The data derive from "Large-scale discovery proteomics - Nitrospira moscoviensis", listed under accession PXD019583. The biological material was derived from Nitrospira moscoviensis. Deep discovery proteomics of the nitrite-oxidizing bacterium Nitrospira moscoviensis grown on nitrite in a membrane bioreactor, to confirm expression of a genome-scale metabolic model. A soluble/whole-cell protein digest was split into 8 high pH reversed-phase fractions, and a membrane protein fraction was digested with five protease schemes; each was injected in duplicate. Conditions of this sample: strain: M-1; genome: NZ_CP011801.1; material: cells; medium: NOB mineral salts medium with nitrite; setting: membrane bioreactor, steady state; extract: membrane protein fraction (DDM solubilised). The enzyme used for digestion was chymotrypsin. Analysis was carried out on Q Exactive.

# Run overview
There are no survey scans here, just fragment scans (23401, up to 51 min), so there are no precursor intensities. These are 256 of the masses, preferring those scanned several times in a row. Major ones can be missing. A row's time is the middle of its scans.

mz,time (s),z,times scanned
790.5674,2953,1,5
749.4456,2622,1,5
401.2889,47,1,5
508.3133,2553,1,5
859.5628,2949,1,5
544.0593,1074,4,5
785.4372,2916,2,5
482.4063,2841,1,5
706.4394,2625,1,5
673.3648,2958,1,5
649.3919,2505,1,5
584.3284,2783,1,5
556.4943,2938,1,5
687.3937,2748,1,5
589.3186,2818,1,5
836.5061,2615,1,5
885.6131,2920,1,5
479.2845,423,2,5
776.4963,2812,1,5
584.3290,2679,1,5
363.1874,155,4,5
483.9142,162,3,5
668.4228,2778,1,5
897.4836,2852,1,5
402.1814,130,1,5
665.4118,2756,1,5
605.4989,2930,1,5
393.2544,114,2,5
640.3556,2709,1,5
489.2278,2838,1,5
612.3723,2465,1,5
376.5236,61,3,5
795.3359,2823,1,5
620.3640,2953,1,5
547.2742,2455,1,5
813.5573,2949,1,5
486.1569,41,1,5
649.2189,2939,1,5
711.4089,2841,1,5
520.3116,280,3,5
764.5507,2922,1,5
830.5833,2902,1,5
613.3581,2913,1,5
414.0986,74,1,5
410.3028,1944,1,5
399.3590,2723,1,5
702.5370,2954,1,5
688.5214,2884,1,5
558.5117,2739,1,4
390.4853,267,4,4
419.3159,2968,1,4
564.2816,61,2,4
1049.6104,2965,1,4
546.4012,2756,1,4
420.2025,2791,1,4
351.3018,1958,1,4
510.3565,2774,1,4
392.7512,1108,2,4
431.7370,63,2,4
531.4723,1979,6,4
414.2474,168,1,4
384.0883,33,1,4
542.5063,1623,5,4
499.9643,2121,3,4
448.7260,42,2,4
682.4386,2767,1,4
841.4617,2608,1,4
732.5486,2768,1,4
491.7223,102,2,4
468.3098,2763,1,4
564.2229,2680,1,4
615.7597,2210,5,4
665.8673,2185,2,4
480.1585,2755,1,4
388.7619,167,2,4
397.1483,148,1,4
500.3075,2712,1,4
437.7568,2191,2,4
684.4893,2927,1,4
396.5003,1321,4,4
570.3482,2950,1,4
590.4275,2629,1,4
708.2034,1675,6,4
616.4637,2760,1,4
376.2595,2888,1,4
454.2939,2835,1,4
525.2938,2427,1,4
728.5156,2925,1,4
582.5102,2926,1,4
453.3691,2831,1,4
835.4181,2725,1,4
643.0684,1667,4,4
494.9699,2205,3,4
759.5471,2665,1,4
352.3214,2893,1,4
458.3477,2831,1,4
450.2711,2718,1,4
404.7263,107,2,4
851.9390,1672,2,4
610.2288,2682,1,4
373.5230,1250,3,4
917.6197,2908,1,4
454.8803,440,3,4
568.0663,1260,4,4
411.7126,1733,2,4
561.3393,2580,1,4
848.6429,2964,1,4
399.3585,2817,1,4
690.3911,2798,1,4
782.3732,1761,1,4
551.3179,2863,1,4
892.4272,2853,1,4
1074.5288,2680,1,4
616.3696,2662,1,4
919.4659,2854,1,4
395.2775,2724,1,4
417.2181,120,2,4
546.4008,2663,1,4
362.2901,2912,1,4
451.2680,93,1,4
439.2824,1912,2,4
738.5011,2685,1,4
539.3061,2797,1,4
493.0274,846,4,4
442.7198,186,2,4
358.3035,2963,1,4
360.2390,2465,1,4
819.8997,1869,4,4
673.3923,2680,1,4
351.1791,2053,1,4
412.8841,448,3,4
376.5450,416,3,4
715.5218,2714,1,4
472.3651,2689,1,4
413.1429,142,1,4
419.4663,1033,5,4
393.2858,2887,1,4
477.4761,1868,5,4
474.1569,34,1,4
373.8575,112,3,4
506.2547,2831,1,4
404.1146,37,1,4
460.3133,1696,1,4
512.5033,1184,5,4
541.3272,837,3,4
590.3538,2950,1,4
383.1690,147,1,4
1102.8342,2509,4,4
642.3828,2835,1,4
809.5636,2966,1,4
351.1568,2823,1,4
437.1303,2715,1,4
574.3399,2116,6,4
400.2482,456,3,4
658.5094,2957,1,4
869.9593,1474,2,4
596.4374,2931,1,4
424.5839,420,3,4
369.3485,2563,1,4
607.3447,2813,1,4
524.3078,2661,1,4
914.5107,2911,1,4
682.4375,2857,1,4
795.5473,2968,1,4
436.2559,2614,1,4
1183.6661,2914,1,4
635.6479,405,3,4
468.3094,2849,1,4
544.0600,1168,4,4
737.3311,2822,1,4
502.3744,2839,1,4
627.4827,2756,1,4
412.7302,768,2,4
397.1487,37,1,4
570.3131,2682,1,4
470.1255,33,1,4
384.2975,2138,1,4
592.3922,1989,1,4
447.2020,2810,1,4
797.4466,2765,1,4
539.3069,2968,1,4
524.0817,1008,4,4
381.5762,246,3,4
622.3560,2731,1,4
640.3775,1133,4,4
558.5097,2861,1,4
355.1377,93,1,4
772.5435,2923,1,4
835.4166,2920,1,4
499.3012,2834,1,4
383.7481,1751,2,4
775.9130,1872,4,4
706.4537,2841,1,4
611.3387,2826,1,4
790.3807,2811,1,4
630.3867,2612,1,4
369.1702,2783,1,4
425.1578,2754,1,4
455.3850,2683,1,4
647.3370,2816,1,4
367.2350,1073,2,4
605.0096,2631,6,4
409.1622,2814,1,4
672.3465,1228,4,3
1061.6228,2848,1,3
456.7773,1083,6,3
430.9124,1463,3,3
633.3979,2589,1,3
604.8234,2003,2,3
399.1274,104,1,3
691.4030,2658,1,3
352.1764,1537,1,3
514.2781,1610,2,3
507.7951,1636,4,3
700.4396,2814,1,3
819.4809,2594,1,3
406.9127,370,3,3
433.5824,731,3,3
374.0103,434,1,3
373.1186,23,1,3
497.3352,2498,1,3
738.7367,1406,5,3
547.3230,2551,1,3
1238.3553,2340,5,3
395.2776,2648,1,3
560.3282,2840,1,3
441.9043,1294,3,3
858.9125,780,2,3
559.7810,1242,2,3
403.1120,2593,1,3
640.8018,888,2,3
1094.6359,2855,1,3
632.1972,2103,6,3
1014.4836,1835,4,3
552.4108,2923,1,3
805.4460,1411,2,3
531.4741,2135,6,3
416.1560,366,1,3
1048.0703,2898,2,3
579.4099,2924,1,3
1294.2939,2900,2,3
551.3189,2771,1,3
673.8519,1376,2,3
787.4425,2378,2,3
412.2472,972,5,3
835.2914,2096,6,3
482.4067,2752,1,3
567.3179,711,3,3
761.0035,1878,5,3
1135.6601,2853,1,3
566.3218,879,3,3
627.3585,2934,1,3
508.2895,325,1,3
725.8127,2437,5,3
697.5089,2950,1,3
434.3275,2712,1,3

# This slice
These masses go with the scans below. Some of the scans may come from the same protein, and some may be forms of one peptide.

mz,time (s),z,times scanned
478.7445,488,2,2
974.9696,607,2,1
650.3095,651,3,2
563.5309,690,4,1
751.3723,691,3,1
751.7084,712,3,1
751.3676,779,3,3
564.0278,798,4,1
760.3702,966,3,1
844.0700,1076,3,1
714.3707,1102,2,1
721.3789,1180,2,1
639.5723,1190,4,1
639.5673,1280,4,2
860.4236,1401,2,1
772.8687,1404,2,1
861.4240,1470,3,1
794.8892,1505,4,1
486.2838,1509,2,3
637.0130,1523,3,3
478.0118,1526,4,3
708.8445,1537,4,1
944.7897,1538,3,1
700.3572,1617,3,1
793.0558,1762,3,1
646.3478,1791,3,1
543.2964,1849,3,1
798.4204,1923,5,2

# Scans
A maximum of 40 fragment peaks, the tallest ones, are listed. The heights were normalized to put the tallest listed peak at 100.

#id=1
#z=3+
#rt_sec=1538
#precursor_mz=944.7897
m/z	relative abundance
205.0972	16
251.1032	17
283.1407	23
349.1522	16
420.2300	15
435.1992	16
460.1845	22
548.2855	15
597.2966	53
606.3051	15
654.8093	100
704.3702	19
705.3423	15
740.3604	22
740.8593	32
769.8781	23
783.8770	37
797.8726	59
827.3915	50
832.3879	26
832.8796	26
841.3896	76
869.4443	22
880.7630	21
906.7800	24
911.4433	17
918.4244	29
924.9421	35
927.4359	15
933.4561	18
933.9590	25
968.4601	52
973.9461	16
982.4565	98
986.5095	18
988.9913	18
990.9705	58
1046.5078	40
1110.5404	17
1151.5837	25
Likeliest peptide: DYRFVGARNNDTANSPGQKQGSFGVF (90%)
Ion assignments:
869.4443,y8
1151.5837,y11
435.1992,b3
597.2966,b10(2+)
654.8093,b11(2+)
705.3423,b12(2+)
740.8593,b13(2+)
797.8726,b14(2+)
841.3896,b15(2+)
918.4244,b17(2+)
982.4565,b18(2+)
1046.5078,b19(2+)
1110.5404,b20(2+)
832.3879,b15-H2O(2+)
832.8796,b15-NH3(2+)
973.9461,b18-NH3(2+)
251.1032,a2
205.0972,int FG
283.1407,int PGQ
349.1522,int GSFG

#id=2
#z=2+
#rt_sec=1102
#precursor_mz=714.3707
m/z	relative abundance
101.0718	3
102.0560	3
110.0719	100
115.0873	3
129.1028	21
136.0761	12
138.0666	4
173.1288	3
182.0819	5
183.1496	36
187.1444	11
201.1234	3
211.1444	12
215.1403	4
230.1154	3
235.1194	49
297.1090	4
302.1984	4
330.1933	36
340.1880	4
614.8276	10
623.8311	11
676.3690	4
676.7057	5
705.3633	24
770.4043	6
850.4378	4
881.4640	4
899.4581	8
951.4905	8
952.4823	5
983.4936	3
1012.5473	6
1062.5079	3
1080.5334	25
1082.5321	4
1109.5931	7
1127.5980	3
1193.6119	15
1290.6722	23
Likeliest peptide: HPIETARVNLDY (99%)
Ion assignments:
182.0819,y1
297.1090,y2
850.4378,y7
951.4905,y8
1080.5334,y9
1193.6119,y10
1290.6722,y11
235.1194,b2
623.8311,b11(2+)
330.1933,b3-H2O
614.8276,b11-H2O(2+)
705.3633,prec-H2O(2+)
183.1496,int PI-CO
211.1444,int PI
340.1880,int PIE
102.0560,imm. E
110.0719,imm. H
136.0761,imm. Y

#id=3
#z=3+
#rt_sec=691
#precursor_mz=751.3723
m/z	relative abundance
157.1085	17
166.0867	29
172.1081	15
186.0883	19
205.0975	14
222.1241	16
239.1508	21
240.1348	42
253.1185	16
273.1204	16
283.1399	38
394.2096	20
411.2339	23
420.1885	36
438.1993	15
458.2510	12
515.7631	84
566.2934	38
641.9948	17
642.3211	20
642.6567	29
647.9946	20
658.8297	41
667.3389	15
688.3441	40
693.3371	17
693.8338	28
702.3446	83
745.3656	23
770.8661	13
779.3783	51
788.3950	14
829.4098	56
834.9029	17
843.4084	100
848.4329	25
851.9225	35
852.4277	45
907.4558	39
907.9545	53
Likeliest peptide: RFVGARNNDTANSPGQKQGSF selected as M+1 (90%)
Ion assignments:
166.0867,y1
253.1185,y2
438.1993,y4
566.2934,y5
848.4329,y8
458.2510,b8(2+)
515.7631,b9(2+)
658.8297,b12(2+)
702.3446,b13(2+)
779.3783,b15(2+)
843.4084,b16(2+)
907.4558,b17(2+)
420.1885,y4-H2O
222.1241,b4-NH3(2+)
693.3371,b13-H2O(2+)
693.8338,b13-NH3(2+)
770.8661,b15-NH3(2+)
834.9029,b16-NH3(2+)
745.3656,prec-NH3(3+)
186.0883,int AN
273.1204,int ANS
283.1399,int PGQ
411.2339,int PGQK
907.9545,b17(2+)+i

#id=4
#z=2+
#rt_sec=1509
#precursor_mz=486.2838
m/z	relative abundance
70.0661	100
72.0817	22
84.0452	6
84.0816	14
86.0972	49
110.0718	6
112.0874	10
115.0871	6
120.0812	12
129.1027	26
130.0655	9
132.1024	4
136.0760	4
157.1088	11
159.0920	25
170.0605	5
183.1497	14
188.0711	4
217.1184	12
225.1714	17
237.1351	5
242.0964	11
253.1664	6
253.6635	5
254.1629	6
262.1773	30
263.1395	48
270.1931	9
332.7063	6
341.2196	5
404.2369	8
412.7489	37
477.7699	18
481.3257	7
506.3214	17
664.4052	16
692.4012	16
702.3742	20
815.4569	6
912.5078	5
Likeliest peptide: RLPRWPF (98%)
Ion assignments:
263.1395,y2
702.3742,y5
815.4569,y6
270.1931,b2
262.1773,b4(2+)
253.1664,b2-NH3
506.3214,b4-NH3
253.6635,b4-NH3(2+)
692.4012,b5-NH3
477.7699,prec-NH3(2+)
254.1629,int PR
70.0661,imm. P
86.0972,imm. L/I
112.0874,imm. R-NH3
120.0812,imm. F
159.0920,imm. W

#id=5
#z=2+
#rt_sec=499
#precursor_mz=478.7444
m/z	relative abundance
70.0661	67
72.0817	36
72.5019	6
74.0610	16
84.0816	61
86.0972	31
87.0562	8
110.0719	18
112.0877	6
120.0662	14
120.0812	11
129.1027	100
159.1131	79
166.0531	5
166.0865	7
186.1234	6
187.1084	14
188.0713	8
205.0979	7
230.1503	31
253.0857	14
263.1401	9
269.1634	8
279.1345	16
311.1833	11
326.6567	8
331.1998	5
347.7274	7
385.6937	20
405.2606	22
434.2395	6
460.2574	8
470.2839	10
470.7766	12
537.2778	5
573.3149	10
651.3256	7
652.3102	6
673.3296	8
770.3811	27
Likeliest peptide: SVPGRPENT (40%)
Ion assignments:
120.0662,y1
673.3296,y6
770.3811,y7
385.6937,y7(2+)
187.1084,b2
159.1131,a2
311.1833,int PGR
537.2778,int PGRPE
651.3256,int PGRPEN
70.0661,imm. P
72.0817,imm. V
74.0610,imm. T
87.0562,imm. N
112.0877,imm. R-NH3

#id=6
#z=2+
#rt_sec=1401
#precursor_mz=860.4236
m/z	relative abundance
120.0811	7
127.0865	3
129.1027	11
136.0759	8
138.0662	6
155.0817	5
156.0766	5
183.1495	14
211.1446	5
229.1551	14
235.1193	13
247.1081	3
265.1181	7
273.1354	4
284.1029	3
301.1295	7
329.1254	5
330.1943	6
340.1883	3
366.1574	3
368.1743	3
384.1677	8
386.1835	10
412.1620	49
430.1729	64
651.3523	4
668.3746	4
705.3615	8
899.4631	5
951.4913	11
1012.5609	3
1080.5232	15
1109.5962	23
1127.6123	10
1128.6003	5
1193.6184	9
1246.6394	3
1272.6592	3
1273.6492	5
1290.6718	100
Against scan 2, this peptide measures about 292.11 Da heavier. The peaks in common include scan 2's y8, y10 and y11.
Likeliest peptide: EYHPIETARVNLDY (90%)
Ion assignments:
951.4913,y8
1193.6184,y10
1290.6718,y11
430.1729,b3
1272.6592,y11-H2O
1273.6492,y11-NH3
705.3615,y12-H2O(2+)
412.1620,b3-H2O
265.1181,a2
183.1495,int PI-CO
211.1446,int PI
235.1193,int HP
273.1354,int YH-CO
301.1295,int YH
340.1883,int PIE
668.3746,int PIETAR
136.0759,imm. Y

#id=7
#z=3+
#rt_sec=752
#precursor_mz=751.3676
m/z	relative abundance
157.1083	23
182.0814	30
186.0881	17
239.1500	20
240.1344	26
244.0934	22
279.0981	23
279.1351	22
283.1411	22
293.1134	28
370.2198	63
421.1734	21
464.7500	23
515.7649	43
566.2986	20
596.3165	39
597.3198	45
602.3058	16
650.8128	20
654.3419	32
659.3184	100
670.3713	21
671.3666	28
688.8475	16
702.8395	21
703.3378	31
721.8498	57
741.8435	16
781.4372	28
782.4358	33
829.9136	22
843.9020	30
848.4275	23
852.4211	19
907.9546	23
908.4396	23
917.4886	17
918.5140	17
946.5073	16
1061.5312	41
Likeliest peptide: RFVGARNNDTAN(+0.98)SPGQKQGSF (65%) or RFVGARN(+0.98)NDTANSPGQKQGSF (5%) or RFVGARNN(+0.98)DTANSPGQKQGSF (5%)
Ion assignments, assuming the first:
566.2986,y5
848.4275,y8
515.7649,b9(2+)
659.3184,b12(2+)
702.8395,b13(2+)
843.9020,b16(2+)
907.9546,b17(2+)
421.1734,y4-NH3
670.3713,b6-NH3
650.8128,b12-NH3(2+)
283.1411,int PGQ
596.3165,int PGQKQG
703.3378,b13(2+)+i

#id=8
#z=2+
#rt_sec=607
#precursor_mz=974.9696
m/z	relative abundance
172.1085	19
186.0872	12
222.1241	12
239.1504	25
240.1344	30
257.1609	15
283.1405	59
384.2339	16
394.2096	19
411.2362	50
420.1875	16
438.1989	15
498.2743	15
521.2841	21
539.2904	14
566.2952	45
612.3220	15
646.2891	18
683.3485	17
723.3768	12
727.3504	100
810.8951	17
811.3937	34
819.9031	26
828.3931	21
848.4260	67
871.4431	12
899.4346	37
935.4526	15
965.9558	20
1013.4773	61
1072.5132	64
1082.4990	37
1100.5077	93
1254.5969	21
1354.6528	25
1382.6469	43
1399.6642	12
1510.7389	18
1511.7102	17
Likeliest peptide: VGARNNDTANSPGQKQGSF selected as M+1 (99%)
Ion assignments:
438.1989,y4
566.2952,y5
848.4260,y8
935.4526,y9
384.2339,b4
498.2743,b5
612.3220,b6
727.3504,b7
828.3931,b8
899.4346,b9
1013.4773,b10
1100.5077,b11
1254.5969,b13
1382.6469,b14
1510.7389,b15
819.9031,b16(2+)
420.1875,y4-H2O
1082.4990,b11-H2O
810.8951,b16-H2O(2+)
811.3937,b16-NH3(2+)
871.4431,a9
1072.5132,a11
1354.6528,a14
965.9558,prec-NH3(2+)
186.0872,int AN
257.1609,int QK
283.1405,int PGQ
411.2362,int PGQK
539.2904,int PGQKQ

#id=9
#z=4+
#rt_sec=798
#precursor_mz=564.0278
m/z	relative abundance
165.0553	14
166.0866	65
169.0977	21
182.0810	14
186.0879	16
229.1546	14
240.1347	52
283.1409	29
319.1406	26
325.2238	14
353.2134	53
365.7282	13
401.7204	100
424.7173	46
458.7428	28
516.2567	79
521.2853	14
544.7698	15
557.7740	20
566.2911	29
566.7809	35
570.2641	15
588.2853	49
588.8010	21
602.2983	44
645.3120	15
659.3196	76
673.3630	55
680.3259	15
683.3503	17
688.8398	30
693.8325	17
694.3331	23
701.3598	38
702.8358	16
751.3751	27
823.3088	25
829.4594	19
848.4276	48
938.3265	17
Likeliest peptide: RFVGARN(+0.98)NDTANSPGQKQGSF selected as M+1 (80%) or RFVGARNN(+0.98)DTANSPGQKQGSF selected as M+1 (10%)
Ion assignments, assuming the first:
166.0866,y1
566.2911,y5
751.3751,y7
848.4276,y8
424.7173,y8(2+)
401.7204,b7(2+)
458.7428,b8(2+)
516.2567,b9(2+)
566.7809,b10(2+)
602.2983,b11(2+)
659.3196,b12(2+)
702.8358,b13(2+)
557.7740,b10-H2O(2+)
693.8325,b13-H2O(2+)
186.0879,int AN
283.1409,int PGQ
694.3331,b13-H2O(2+)+i

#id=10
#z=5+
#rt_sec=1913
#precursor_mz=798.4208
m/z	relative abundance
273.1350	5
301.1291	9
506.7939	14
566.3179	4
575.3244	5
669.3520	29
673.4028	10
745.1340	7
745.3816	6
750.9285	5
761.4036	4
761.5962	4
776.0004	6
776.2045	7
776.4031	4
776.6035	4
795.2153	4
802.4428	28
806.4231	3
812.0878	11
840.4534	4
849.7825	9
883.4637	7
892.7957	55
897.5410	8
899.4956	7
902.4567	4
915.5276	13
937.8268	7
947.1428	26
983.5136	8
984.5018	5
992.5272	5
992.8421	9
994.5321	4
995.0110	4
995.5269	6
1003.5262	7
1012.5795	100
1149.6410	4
Likeliest peptide: SVPGRPENTRLPRWPFDQATAGLEYHPIETARVNL (90%)
Ion assignments:
673.4028,y6
802.4428,y7
915.5276,y8
1012.5795,y9
506.7939,y9(2+)
1149.6410,y10
575.3244,y10(2+)
806.4231,y14(2+)
1003.5262,b17(2+)
669.3520,b17(3+)
812.0878,b22(3+)
849.7825,b23(3+)
892.7957,b24(3+)
947.1428,b25(3+)
992.8421,b26(3+)
566.3179,y10-H2O(2+)
883.4637,y16-H2O(2+)
983.5136,y18-NH3(2+)
995.0110,b17-NH3(2+)
273.1350,int YH-CO
301.1291,int YH

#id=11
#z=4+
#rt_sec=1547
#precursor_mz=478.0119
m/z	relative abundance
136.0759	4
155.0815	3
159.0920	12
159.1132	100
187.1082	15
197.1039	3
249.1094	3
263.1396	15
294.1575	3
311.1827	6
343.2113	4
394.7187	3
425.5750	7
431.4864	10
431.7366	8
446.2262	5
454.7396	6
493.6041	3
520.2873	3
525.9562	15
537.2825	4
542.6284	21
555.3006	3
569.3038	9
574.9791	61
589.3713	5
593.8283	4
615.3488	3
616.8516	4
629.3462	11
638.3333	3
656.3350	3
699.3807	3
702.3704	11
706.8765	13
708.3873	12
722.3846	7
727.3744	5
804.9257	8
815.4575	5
Compared with scan 4, this peptide measures about 937.47 Da heavier. The peaks in common include scan 4's y2, y5 and y6.
Likeliest peptide: SVPGRPENTRLPRWPF (90%)
Ion assignments:
263.1396,y2
702.3704,y5
815.4575,y6
593.8283,y9(2+)
706.8765,y11(2+)
542.6284,y13(3+)
574.9791,y14(3+)
431.4864,y14(4+)
187.1082,b2
804.9257,y13-NH3(2+)
159.1132,a2
155.0815,int PG
311.1827,int PGR
537.2825,int PGRPE
159.0920,imm. W
431.7366,y14(4+)+i

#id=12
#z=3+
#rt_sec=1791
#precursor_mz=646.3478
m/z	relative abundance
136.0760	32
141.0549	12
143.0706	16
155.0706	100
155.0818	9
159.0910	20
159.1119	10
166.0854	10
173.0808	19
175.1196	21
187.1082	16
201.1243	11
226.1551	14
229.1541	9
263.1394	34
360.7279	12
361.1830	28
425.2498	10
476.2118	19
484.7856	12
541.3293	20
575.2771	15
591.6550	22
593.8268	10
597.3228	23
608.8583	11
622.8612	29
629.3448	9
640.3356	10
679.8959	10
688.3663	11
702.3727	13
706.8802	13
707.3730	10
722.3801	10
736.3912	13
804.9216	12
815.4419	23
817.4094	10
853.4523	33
Likeliest peptide: unknown

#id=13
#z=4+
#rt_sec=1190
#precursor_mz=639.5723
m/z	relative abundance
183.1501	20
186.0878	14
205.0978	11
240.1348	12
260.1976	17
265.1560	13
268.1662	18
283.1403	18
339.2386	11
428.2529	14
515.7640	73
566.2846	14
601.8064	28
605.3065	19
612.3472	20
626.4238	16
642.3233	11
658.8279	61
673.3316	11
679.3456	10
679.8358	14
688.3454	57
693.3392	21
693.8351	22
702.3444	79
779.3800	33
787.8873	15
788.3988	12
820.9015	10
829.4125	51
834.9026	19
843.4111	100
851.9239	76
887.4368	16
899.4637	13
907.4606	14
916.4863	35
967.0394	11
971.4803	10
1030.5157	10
Likeliest peptide: RFVGARNNDTANSPGQKQGSFGVF selected as M+1 (90%)
Ion assignments:
265.1560,y2
1030.5157,b9
515.7640,b9(2+)
566.2846,b10(2+)
601.8064,b11(2+)
658.8279,b12(2+)
702.3444,b13(2+)
779.3800,b15(2+)
843.4111,b16(2+)
907.4606,b17(2+)
605.3065,b17(3+)
971.4803,b18(2+)
693.3392,b13-H2O(2+)
693.8351,b13-NH3(2+)
834.9026,b16-NH3(2+)
186.0878,int AN
205.0978,int FG
283.1403,int PGQ

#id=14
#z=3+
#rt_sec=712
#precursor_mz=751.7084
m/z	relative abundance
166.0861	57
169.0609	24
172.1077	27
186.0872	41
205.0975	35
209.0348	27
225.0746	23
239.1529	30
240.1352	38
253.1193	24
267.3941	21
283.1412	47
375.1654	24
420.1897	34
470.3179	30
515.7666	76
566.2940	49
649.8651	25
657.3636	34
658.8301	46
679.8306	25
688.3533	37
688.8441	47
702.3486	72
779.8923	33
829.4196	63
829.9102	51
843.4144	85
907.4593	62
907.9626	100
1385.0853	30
Likeliest peptide: RFVGARNNDTANSPGQKQGSF selected as M+2 (90%)
Ion assignments:
166.0861,y1
253.1193,y2
566.2940,y5
515.7666,b9(2+)
658.8301,b12(2+)
702.3486,b13(2+)
843.4144,b16(2+)
907.4593,b17(2+)
420.1897,y4-H2O
283.1412,int PGQ
907.9626,b17(2+)+i

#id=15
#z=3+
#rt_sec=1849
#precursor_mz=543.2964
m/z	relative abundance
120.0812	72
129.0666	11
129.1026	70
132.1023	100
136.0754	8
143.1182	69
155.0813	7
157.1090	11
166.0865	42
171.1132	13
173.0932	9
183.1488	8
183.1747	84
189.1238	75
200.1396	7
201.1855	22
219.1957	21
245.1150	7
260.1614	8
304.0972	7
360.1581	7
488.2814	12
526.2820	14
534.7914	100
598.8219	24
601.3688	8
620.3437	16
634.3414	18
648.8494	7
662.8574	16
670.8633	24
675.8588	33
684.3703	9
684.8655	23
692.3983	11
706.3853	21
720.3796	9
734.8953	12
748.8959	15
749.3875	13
Likeliest peptide: RLPRWPFDQATAGL (90%)
Ion assignments:
132.1023,y1
189.1238,y2
260.1614,y3
534.7914,b8(2+)
598.8219,b9(2+)
634.3414,b10(2+)
684.8655,b11(2+)
720.3796,b12(2+)
748.8959,b13(2+)
171.1132,y2-H2O
692.3983,b5-NH3
526.2820,b8-NH3(2+)
675.8588,b11-H2O(2+)
129.0666,int AG
155.0813,int AT-H2O
173.0932,int AT
360.1581,int PFD
120.0812,imm. F

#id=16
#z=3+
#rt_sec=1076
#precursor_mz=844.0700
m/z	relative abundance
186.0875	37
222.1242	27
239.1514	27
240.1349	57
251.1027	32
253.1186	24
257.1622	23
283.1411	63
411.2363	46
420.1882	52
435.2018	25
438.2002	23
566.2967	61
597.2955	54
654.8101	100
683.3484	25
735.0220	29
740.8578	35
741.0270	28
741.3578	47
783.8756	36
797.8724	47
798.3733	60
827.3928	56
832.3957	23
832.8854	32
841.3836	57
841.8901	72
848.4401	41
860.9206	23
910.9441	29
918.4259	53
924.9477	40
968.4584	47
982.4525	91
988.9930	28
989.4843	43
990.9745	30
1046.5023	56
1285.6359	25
Likeliest peptide: DYRFVGARNNDTANSPGQKQGSF selected as M+1 (99%)
Ion assignments:
253.1186,y2
438.2002,y4
566.2967,y5
848.4401,y8
860.9206,y16(2+)
924.9477,y18(2+)
435.2018,b3
597.2955,b10(2+)
654.8101,b11(2+)
740.8578,b13(2+)
797.8724,b14(2+)
841.3836,b15(2+)
918.4259,b17(2+)
982.4525,b18(2+)
1046.5023,b19(2+)
420.1882,y4-H2O
832.3957,b15-H2O(2+)
832.8854,b15-NH3(2+)
251.1027,a2
186.0875,int AN
257.1622,int QK
283.1411,int PGQ
411.2363,int PGQK
741.3578,b13(2+)+i
798.3733,b14(2+)+i
841.8901,b15(2+)+i

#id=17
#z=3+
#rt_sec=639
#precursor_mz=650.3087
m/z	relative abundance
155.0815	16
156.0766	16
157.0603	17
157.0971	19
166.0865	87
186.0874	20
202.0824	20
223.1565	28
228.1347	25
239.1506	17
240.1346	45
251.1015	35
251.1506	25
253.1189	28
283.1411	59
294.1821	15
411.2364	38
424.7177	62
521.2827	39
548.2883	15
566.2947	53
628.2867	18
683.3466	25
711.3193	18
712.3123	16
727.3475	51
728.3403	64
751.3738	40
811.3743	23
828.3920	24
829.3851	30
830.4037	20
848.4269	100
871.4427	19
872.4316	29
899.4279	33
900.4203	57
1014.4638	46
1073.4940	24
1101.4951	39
Likeliest peptide: VGARN(+0.98)NDTANSPGQKQGSF (50%) or VGARNN(+0.98)DTANSPGQKQGSF (35%) or VGARNNDTAN(+0.98)SPGQKQGSF (5%)
Ion assignments, assuming the first:
166.0865,y1
253.1189,y2
566.2947,y5
751.3738,y7
848.4269,y8
424.7177,y8(2+)
157.0971,b2
228.1347,b3
728.3403,b7
829.3851,b8
900.4203,b9
1014.4638,b10
1101.4951,b11
628.2867,b13(2+)
548.2883,y5-H2O
811.3743,b8-H2O
1073.4940,a11
155.0815,int PG
186.0874,int AN
202.0824,int NS
283.1411,int PGQ
411.2364,int PGQK

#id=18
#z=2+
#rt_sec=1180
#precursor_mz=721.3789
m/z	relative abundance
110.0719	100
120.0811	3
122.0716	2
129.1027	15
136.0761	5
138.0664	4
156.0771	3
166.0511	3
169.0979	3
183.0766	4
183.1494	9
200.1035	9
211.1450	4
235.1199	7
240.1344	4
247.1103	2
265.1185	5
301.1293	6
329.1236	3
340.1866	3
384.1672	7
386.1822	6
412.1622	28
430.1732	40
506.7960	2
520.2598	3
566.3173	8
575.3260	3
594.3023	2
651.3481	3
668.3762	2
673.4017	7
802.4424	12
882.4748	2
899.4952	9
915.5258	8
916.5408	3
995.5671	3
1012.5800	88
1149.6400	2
Against scan 6, this peptide measures about 278.09 Da lighter. Shared peaks include scan 6's b3. Moved by the same mass: scan 6's y8 to 673.4017 (y6 here), y10 to 915.5258 (y8 here), y11 to 1012.5800 (y9 here).
Likeliest peptide: EYHPIETARVNL (90%)
Ion assignments:
673.4017,y6
802.4424,y7
915.5258,y8
1012.5800,y9
506.7960,y9(2+)
1149.6400,y10
575.3260,y10(2+)
430.1732,b3
566.3173,y10-H2O(2+)
412.1622,b3-H2O
265.1185,a2
183.1494,int PI-CO
211.1450,int PI
235.1199,int HP
301.1293,int YH
340.1866,int PIE
668.3762,int PIETAR
110.0719,imm. H
136.0761,imm. Y

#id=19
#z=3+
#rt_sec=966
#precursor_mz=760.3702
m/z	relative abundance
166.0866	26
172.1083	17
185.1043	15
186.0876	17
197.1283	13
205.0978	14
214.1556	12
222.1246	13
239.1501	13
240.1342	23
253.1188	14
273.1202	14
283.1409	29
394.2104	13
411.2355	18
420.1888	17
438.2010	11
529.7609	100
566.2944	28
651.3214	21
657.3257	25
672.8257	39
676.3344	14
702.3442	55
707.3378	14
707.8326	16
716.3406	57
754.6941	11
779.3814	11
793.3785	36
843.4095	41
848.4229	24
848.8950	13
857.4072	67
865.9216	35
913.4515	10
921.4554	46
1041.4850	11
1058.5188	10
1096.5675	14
Likeliest peptide: unassigned

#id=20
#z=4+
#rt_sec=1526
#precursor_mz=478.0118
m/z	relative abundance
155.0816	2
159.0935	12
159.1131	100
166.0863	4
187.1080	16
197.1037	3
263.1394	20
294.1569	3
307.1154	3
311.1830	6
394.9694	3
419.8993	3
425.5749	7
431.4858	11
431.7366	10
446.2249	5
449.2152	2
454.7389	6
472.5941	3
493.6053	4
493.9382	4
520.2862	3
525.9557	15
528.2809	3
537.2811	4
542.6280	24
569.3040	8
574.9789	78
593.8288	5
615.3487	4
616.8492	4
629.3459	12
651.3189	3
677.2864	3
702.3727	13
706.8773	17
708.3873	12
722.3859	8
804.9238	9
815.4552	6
The same precursor as scan 11 and at about the same time. Recurring here: scan 11's y2, y5, y6, y9(2+), y11(2+), y13(3+), y14(3+) and y14(4+).
Likeliest peptide: SVPGRPENTRLPRWPF (99%)
Ion assignments:
166.0863,y1
263.1394,y2
449.2152,y3
702.3727,y5
815.4552,y6
593.8288,y9(2+)
706.8773,y11(2+)
542.6280,y13(3+)
574.9789,y14(3+)
431.4858,y14(4+)
187.1080,b2
804.9238,y13-NH3(2+)
159.1131,a2
155.0816,int PG
311.1830,int PGR
537.2811,int PGRPE
651.3189,int PGRPEN
159.0935,imm. W
431.7366,y14(4+)+i

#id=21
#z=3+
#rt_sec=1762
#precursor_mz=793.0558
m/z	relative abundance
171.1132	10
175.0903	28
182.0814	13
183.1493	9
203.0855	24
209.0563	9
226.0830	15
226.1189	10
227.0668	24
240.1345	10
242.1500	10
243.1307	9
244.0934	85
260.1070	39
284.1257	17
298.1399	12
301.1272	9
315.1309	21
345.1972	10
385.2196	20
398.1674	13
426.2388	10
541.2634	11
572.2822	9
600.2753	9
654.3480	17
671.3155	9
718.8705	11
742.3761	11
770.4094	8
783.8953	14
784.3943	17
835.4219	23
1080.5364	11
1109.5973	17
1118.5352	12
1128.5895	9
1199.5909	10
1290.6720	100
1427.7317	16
Likeliest peptide: DQATAGLEYHPIETARVNLDY selected as M+1 (90%)
Ion assignments:
182.0814,y1
1080.5364,y9
1290.6720,y11
1427.7317,y12
244.0934,b2
315.1309,b3
226.0830,b2-H2O
227.0668,b2-NH3
398.1674,b4-H2O
171.1132,int GL
242.1500,int AGL

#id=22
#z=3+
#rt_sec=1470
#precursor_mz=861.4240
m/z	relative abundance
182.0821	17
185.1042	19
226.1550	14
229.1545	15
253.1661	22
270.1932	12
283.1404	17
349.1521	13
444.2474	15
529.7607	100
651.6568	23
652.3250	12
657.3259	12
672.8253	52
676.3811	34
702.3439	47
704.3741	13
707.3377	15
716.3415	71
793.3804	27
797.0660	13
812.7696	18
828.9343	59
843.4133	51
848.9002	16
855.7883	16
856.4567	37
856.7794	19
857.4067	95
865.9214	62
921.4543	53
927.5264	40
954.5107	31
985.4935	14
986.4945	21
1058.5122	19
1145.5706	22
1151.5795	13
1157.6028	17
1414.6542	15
Likeliest peptide: (+27.99)-RFVGARNNDTANSPGQKQGSFGVF (25%)
Ion assignments:
1151.5795,y11
185.1042,b1
1058.5122,b9
529.7607,b9(2+)
672.8253,b12(2+)
716.3415,b13(2+)
793.3804,b15(2+)
857.4067,b16(2+)
921.4543,b17(2+)
985.4935,b18(2+)
1414.6542,b13-NH3
707.3377,b13-H2O(2+)
848.9002,b16-NH3(2+)
283.1404,int PGQ
349.1521,int GSFG

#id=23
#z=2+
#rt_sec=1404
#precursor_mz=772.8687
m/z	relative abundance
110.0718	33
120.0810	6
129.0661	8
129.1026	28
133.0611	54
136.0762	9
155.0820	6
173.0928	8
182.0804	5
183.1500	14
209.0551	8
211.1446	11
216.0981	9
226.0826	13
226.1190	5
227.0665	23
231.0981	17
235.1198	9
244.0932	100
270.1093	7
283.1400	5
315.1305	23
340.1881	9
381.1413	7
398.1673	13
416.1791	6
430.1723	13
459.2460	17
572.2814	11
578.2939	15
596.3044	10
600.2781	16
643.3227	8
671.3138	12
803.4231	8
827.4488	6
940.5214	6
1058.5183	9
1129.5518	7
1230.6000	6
Likeliest peptide: DQATAGLEYHPIET (90%)
Ion assignments:
459.2460,y4
596.3044,y5
1058.5183,y9
1129.5518,y10
1230.6000,y11
244.0932,b2
315.1305,b3
416.1791,b4
231.0981,y2-H2O
578.2939,y5-H2O
226.0826,b2-H2O
227.0665,b2-NH3
398.1673,b4-H2O
216.0981,a2
129.0661,int AG
155.0820,int AT-H2O
173.0928,int AT
183.1500,int PI-CO
211.1446,int PI
235.1198,int HP
340.1881,int PIE
430.1723,int EYH
110.0718,imm. H
136.0762,imm. Y

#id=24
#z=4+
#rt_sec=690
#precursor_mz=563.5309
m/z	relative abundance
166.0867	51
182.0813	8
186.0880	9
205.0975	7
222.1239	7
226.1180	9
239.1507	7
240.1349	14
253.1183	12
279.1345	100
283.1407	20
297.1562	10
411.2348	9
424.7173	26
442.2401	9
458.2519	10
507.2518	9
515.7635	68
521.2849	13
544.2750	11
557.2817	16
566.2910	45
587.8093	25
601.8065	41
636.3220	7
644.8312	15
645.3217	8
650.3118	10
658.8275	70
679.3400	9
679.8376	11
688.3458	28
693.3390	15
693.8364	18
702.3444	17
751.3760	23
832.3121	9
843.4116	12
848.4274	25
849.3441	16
Likeliest peptide: RFVGARNNDTANSPGQKQGSF (90%)
Ion assignments:
166.0867,y1
253.1183,y2
566.2910,y5
751.3760,y7
848.4274,y8
424.7173,y8(2+)
458.2519,b8(2+)
515.7635,b9(2+)
601.8065,b11(2+)
658.8275,b12(2+)
702.3444,b13(2+)
843.4116,b16(2+)
222.1239,b4-NH3(2+)
507.2518,b9-NH3(2+)
557.2817,b10-H2O(2+)
650.3118,b12-NH3(2+)
693.3390,b13-H2O(2+)
693.8364,b13-NH3(2+)
186.0880,int AN
283.1407,int PGQ
411.2348,int PGQK
442.2401,int GQKQ

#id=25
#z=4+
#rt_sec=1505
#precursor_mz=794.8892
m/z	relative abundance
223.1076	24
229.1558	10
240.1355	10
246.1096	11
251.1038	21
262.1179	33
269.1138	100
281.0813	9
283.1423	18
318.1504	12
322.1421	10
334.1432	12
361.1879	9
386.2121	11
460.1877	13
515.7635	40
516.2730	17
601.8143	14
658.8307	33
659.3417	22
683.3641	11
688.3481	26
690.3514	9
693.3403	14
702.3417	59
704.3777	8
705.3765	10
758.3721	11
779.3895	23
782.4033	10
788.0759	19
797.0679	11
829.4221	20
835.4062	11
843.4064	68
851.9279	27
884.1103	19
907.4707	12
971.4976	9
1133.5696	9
Likeliest peptide: RFVGARNNDTANSPGQKQGSFGVFNVSASY selected as M+1 (75%) or RFVGARNNDTANSPGQKQGSFGVFN(+0.98)VSASY (10%)
Ion assignments, assuming the first:
269.1138,y2
515.7635,b9(2+)
601.8143,b11(2+)
658.8307,b12(2+)
702.3417,b13(2+)
779.3895,b15(2+)
843.4064,b16(2+)
907.4707,b17(2+)
971.4976,b18(2+)
797.0679,b23(3+)
884.1103,b25(3+)
251.1038,y2-H2O
322.1421,y3-H2O
829.4221,y16-H2O(2+)
386.2121,b3-NH3
693.3403,b13-H2O(2+)
246.1096,int SAS
262.1179,int FN
283.1423,int PGQ
361.1879,int VFN

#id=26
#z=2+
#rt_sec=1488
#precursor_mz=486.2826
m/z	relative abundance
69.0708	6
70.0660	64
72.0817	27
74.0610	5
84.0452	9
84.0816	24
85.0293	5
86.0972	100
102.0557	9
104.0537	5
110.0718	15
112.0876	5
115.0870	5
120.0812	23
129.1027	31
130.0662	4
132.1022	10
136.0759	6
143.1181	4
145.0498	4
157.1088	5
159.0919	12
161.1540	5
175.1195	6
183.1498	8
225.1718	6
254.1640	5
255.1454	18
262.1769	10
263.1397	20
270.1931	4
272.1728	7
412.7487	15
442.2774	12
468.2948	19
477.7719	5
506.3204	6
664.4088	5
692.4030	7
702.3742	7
The same precursor as scan 4 and at about the same time. Shared peaks include scan 4's b2, b4(2+), y2 and y5.
Likeliest peptide: RLPRWPF (55%)
Ion assignments:
263.1397,y2
702.3742,y5
270.1931,b2
262.1769,b4(2+)
506.3204,b4-NH3
692.4030,b5-NH3
477.7719,prec-NH3(2+)
70.0660,imm. P
86.0972,imm. L/I
112.0876,imm. R-NH3
120.0812,imm. F
159.0919,imm. W

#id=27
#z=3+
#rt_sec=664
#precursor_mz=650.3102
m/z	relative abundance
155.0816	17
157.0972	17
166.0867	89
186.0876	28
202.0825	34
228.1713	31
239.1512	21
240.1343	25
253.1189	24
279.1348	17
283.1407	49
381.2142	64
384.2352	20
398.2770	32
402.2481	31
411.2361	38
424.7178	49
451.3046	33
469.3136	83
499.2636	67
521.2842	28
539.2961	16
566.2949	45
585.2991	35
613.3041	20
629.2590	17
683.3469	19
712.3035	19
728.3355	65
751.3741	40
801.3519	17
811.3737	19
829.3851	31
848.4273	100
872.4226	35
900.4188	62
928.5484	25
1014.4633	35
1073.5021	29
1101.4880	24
Compared with scan 24, this peptide measures about 302.19 Da lighter. The peaks in common include scan 24's y1, y2, y5, y7, y8 and y8(2+).
Likeliest peptide: VGARN(+0.98)NDTANSPGQKQGSF (80%) or VGARNN(+0.98)DTANSPGQKQGSF (20%)
Ion assignments, assuming the first:
166.0867,y1
253.1189,y2
566.2949,y5
751.3741,y7
848.4273,y8
424.7178,y8(2+)
157.0972,b2
384.2352,b4
499.2636,b5
613.3041,b6
728.3355,b7
829.3851,b8
900.4188,b9
1014.4633,b10
1101.4880,b11
811.3737,b8-H2O
872.4226,a9
1073.5021,a11
155.0816,int PG
186.0876,int AN
202.0825,int NS
283.1407,int PGQ
411.2361,int PGQK
539.2961,int PGQKQ

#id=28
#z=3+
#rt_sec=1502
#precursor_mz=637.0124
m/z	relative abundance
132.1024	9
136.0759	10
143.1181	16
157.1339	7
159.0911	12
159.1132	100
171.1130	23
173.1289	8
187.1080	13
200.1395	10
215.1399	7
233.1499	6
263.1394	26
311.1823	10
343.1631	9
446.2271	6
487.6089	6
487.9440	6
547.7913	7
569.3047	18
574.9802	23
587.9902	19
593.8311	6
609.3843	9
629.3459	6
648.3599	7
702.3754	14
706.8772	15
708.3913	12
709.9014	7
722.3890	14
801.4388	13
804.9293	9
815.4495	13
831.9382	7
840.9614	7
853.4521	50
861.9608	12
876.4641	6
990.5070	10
Same neutral mass as scan 20, at another charge and at about the same time. The peaks in common include scan 20's b2, y2, y5, y6, y9(2+), y11(2+) and y14(3+).
Likeliest peptide: SVPGRPENTRLPRWPF (90%)
Ion assignments:
263.1394,y2
702.3754,y5
815.4495,y6
593.8311,y9(2+)
706.8772,y11(2+)
861.9608,y14(2+)
574.9802,y14(3+)
187.1080,b2
547.7913,b10(2+)
804.9293,y13-NH3(2+)
853.4521,y14-NH3(2+)
722.3890,b13-NH3(2+)
159.1132,a2
311.1823,int PGR
159.0911,imm. W

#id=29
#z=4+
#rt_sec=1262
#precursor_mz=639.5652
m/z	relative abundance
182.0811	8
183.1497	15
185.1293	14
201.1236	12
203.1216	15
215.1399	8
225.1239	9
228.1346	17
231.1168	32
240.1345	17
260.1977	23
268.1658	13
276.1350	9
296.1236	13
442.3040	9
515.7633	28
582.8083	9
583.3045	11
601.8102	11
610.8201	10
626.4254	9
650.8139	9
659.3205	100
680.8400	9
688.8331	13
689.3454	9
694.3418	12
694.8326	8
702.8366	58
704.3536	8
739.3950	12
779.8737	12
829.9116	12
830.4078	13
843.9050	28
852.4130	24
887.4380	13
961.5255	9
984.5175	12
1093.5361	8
Relative to scan 1, the neutral mass is about 277.12 Da lighter. Shifted by that mass, divided by the ion's charge: that scan's b14(2+) to 659.3205 (b12(2+) here), b15(2+) to 702.8366 (b13(2+) here), b17(2+) to 779.8737 (b15(2+) here), b18(2+) to 843.9050 (b16(2+) here).
Likeliest peptide: RFVGARNNDTAN(+0.98)SPGQKQGSFGVF (90%)
Ion assignments:
515.7633,b9(2+)
601.8102,b11(2+)
659.3205,b12(2+)
702.8366,b13(2+)
779.8737,b15(2+)
843.9050,b16(2+)
228.1346,int VGA

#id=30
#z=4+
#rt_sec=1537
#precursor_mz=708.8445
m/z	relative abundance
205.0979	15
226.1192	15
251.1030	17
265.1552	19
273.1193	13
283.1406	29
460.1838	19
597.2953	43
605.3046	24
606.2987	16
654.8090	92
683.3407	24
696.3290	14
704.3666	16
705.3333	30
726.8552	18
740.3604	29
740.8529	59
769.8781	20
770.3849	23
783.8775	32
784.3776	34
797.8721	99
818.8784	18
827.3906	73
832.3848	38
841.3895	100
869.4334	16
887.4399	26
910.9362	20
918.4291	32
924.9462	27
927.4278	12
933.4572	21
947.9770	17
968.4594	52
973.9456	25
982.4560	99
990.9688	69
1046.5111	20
Same neutral mass as scan 1, at another charge and at about the same time. The peaks in common include scan 1's b11(2+), b12(2+), b13(2+), b14(2+), b15(2+), b17(2+), b18(2+) and b19(2+).
Likeliest peptide: DYRFVGARNNDTANSPGQKQGSFGVF (90%)
Ion assignments:
265.1552,y2
597.2953,b10(2+)
654.8090,b11(2+)
705.3333,b12(2+)
740.8529,b13(2+)
797.8721,b14(2+)
841.3895,b15(2+)
918.4291,b17(2+)
982.4560,b18(2+)
1046.5111,b19(2+)
696.3290,b12-H2O(2+)
832.3848,b15-H2O(2+)
973.9456,b18-NH3(2+)
251.1030,a2
205.0979,int FG
273.1193,int ANS
283.1406,int PGQ

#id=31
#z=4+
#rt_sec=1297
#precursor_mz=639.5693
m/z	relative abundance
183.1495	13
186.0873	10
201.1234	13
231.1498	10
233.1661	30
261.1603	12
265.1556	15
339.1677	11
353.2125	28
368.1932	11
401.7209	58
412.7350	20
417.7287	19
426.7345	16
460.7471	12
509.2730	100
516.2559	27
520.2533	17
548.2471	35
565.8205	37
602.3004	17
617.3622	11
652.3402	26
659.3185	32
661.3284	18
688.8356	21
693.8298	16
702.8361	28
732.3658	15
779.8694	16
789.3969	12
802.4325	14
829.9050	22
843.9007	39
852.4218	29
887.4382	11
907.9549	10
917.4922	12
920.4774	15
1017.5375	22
The same precursor as scan 29. A modification may sit on another residue here, which would move the fragments between the two sites. Shared peaks include scan 29's b12(2+), b13(2+), b15(2+) and b16(2+).
Likeliest peptide: RFVGARN(+0.98)NDTANSPGQKQGSFGVF (80%) or RFVGARNN(+0.98)DTANSPGQKQGSFGVF (5%)
Ion assignments, assuming the first:
265.1556,y2
802.4325,b7
401.7209,b7(2+)
516.2559,b9(2+)
602.3004,b11(2+)
659.3185,b12(2+)
702.8361,b13(2+)
779.8694,b15(2+)
520.2533,b15(3+)
843.9007,b16(2+)
907.9549,b17(2+)
852.4218,y8-NH3
693.8298,b13-H2O(2+)

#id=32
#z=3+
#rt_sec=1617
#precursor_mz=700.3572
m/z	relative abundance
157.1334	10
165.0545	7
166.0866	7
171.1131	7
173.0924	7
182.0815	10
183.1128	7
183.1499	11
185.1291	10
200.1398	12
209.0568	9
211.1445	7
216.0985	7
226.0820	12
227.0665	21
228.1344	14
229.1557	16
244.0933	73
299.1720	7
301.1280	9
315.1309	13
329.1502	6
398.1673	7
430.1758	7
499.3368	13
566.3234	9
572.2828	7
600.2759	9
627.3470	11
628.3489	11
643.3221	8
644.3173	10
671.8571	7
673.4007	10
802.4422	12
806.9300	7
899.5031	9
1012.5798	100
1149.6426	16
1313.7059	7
Likeliest peptide: DQATAGLEYHPIETARVNL selected as M+1 (90%)
Ion assignments:
673.4007,y6
802.4422,y7
1012.5798,y9
1149.6426,y10
244.0933,b2
315.1309,b3
228.1344,y2-H2O
566.3234,y10-H2O(2+)
226.0820,b2-H2O
227.0665,b2-NH3
398.1673,b4-H2O
216.0985,a2
171.1131,int GL
173.0924,int AT
183.1499,int PI-CO
211.1445,int PI
301.1280,int YH
430.1758,int EYH

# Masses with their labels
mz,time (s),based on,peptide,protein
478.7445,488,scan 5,SVPGRPENT (only a guess),"Putative Vitamin B12 transporter BtuB (A0A0K2GBC1), if the peptide is right"
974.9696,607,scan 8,VGARNNDTANSPGQKQGSF selected as M+1,Putative Vitamin B12 transporter BtuB (A0A0K2GBC1)
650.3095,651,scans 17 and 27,VGARN(+0.98)NDTANSPGQKQGSF (site uncertain),Putative Vitamin B12 transporter BtuB (A0A0K2GBC1)
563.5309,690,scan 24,RFVGARNNDTANSPGQKQGSF,Putative Vitamin B12 transporter BtuB (A0A0K2GBC1)
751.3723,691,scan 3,RFVGARNNDTANSPGQKQGSF selected as M+1,Putative Vitamin B12 transporter BtuB (A0A0K2GBC1)
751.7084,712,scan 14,RFVGARNNDTANSPGQKQGSF selected as M+2,Putative Vitamin B12 transporter BtuB (A0A0K2GBC1)
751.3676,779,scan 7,RFVGARNNDTAN(+0.98)SPGQKQGSF (uncertain),"Putative Vitamin B12 transporter BtuB (A0A0K2GBC1), if the peptide is right"
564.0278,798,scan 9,RFVGARN(+0.98)NDTANSPGQKQGSF selected as M+1 (uncertain),Putative Vitamin B12 transporter BtuB (A0A0K2GBC1)
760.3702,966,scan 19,unassigned,-
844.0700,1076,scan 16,DYRFVGARNNDTANSPGQKQGSF selected as M+1,Putative Vitamin B12 transporter BtuB (A0A0K2GBC1)
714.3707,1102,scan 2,HPIETARVNLDY,Putative Vitamin B12 transporter BtuB (A0A0K2GBC1)
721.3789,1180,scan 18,EYHPIETARVNL,Putative Vitamin B12 transporter BtuB (A0A0K2GBC1)
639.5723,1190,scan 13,RFVGARNNDTANSPGQKQGSFGVF selected as M+1,Putative Vitamin B12 transporter BtuB (A0A0K2GBC1)
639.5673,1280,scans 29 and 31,RFVGARNNDTAN(+0.98)SPGQKQGSFGVF,Putative Vitamin B12 transporter BtuB (A0A0K2GBC1)
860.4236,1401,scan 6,EYHPIETARVNLDY,Putative Vitamin B12 transporter BtuB (A0A0K2GBC1)
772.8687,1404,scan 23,DQATAGLEYHPIET,Putative Vitamin B12 transporter BtuB (A0A0K2GBC1)
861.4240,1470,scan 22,(+27.99)-RFVGARNNDTANSPGQKQGSFGVF (only a guess),"Putative Vitamin B12 transporter BtuB (A0A0K2GBC1), if the peptide is right"
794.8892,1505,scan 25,RFVGARNNDTANSPGQKQGSFGVFNVSASY selected as M+1 (uncertain),Putative Vitamin B12 transporter BtuB (A0A0K2GBC1)
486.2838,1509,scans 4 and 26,RLPRWPF,Putative Vitamin B12 transporter BtuB (A0A0K2GBC1)
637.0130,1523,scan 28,SVPGRPENTRLPRWPF,Putative Vitamin B12 transporter BtuB (A0A0K2GBC1)
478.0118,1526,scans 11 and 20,SVPGRPENTRLPRWPF,Putative Vitamin B12 transporter BtuB (A0A0K2GBC1)
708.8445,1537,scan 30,DYRFVGARNNDTANSPGQKQGSFGVF,Putative Vitamin B12 transporter BtuB (A0A0K2GBC1)
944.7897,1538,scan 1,DYRFVGARNNDTANSPGQKQGSFGVF,Putative Vitamin B12 transporter BtuB (A0A0K2GBC1)
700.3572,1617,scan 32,DQATAGLEYHPIETARVNL selected as M+1,Putative Vitamin B12 transporter BtuB (A0A0K2GBC1)
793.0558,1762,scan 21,DQATAGLEYHPIETARVNLDY selected as M+1,Putative Vitamin B12 transporter BtuB (A0A0K2GBC1)
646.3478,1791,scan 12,unassigned,-
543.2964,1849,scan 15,RLPRWPFDQATAGL,Putative Vitamin B12 transporter BtuB (A0A0K2GBC1)
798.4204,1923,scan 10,SVPGRPENTRLPRWPFDQATAGLEYHPIETARVNL,Putative Vitamin B12 transporter BtuB (A0A0K2GBC1)

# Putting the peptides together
- Scans 1, 2, 3, 4, 6, 8, 9, 10, 11, 13, 14, 15, 16, 17, 18, 20, 21, 23, 24, 25, 27, 28, 29, 30, 31 and 32: 16 peptides of Putative Vitamin B12 transporter BtuB (NITMOv2_1830, A0A0K2GBC1). These scans cover residues 567-633 of its 674 residues. Scans 5, 7, 22 and 26 may belong here too.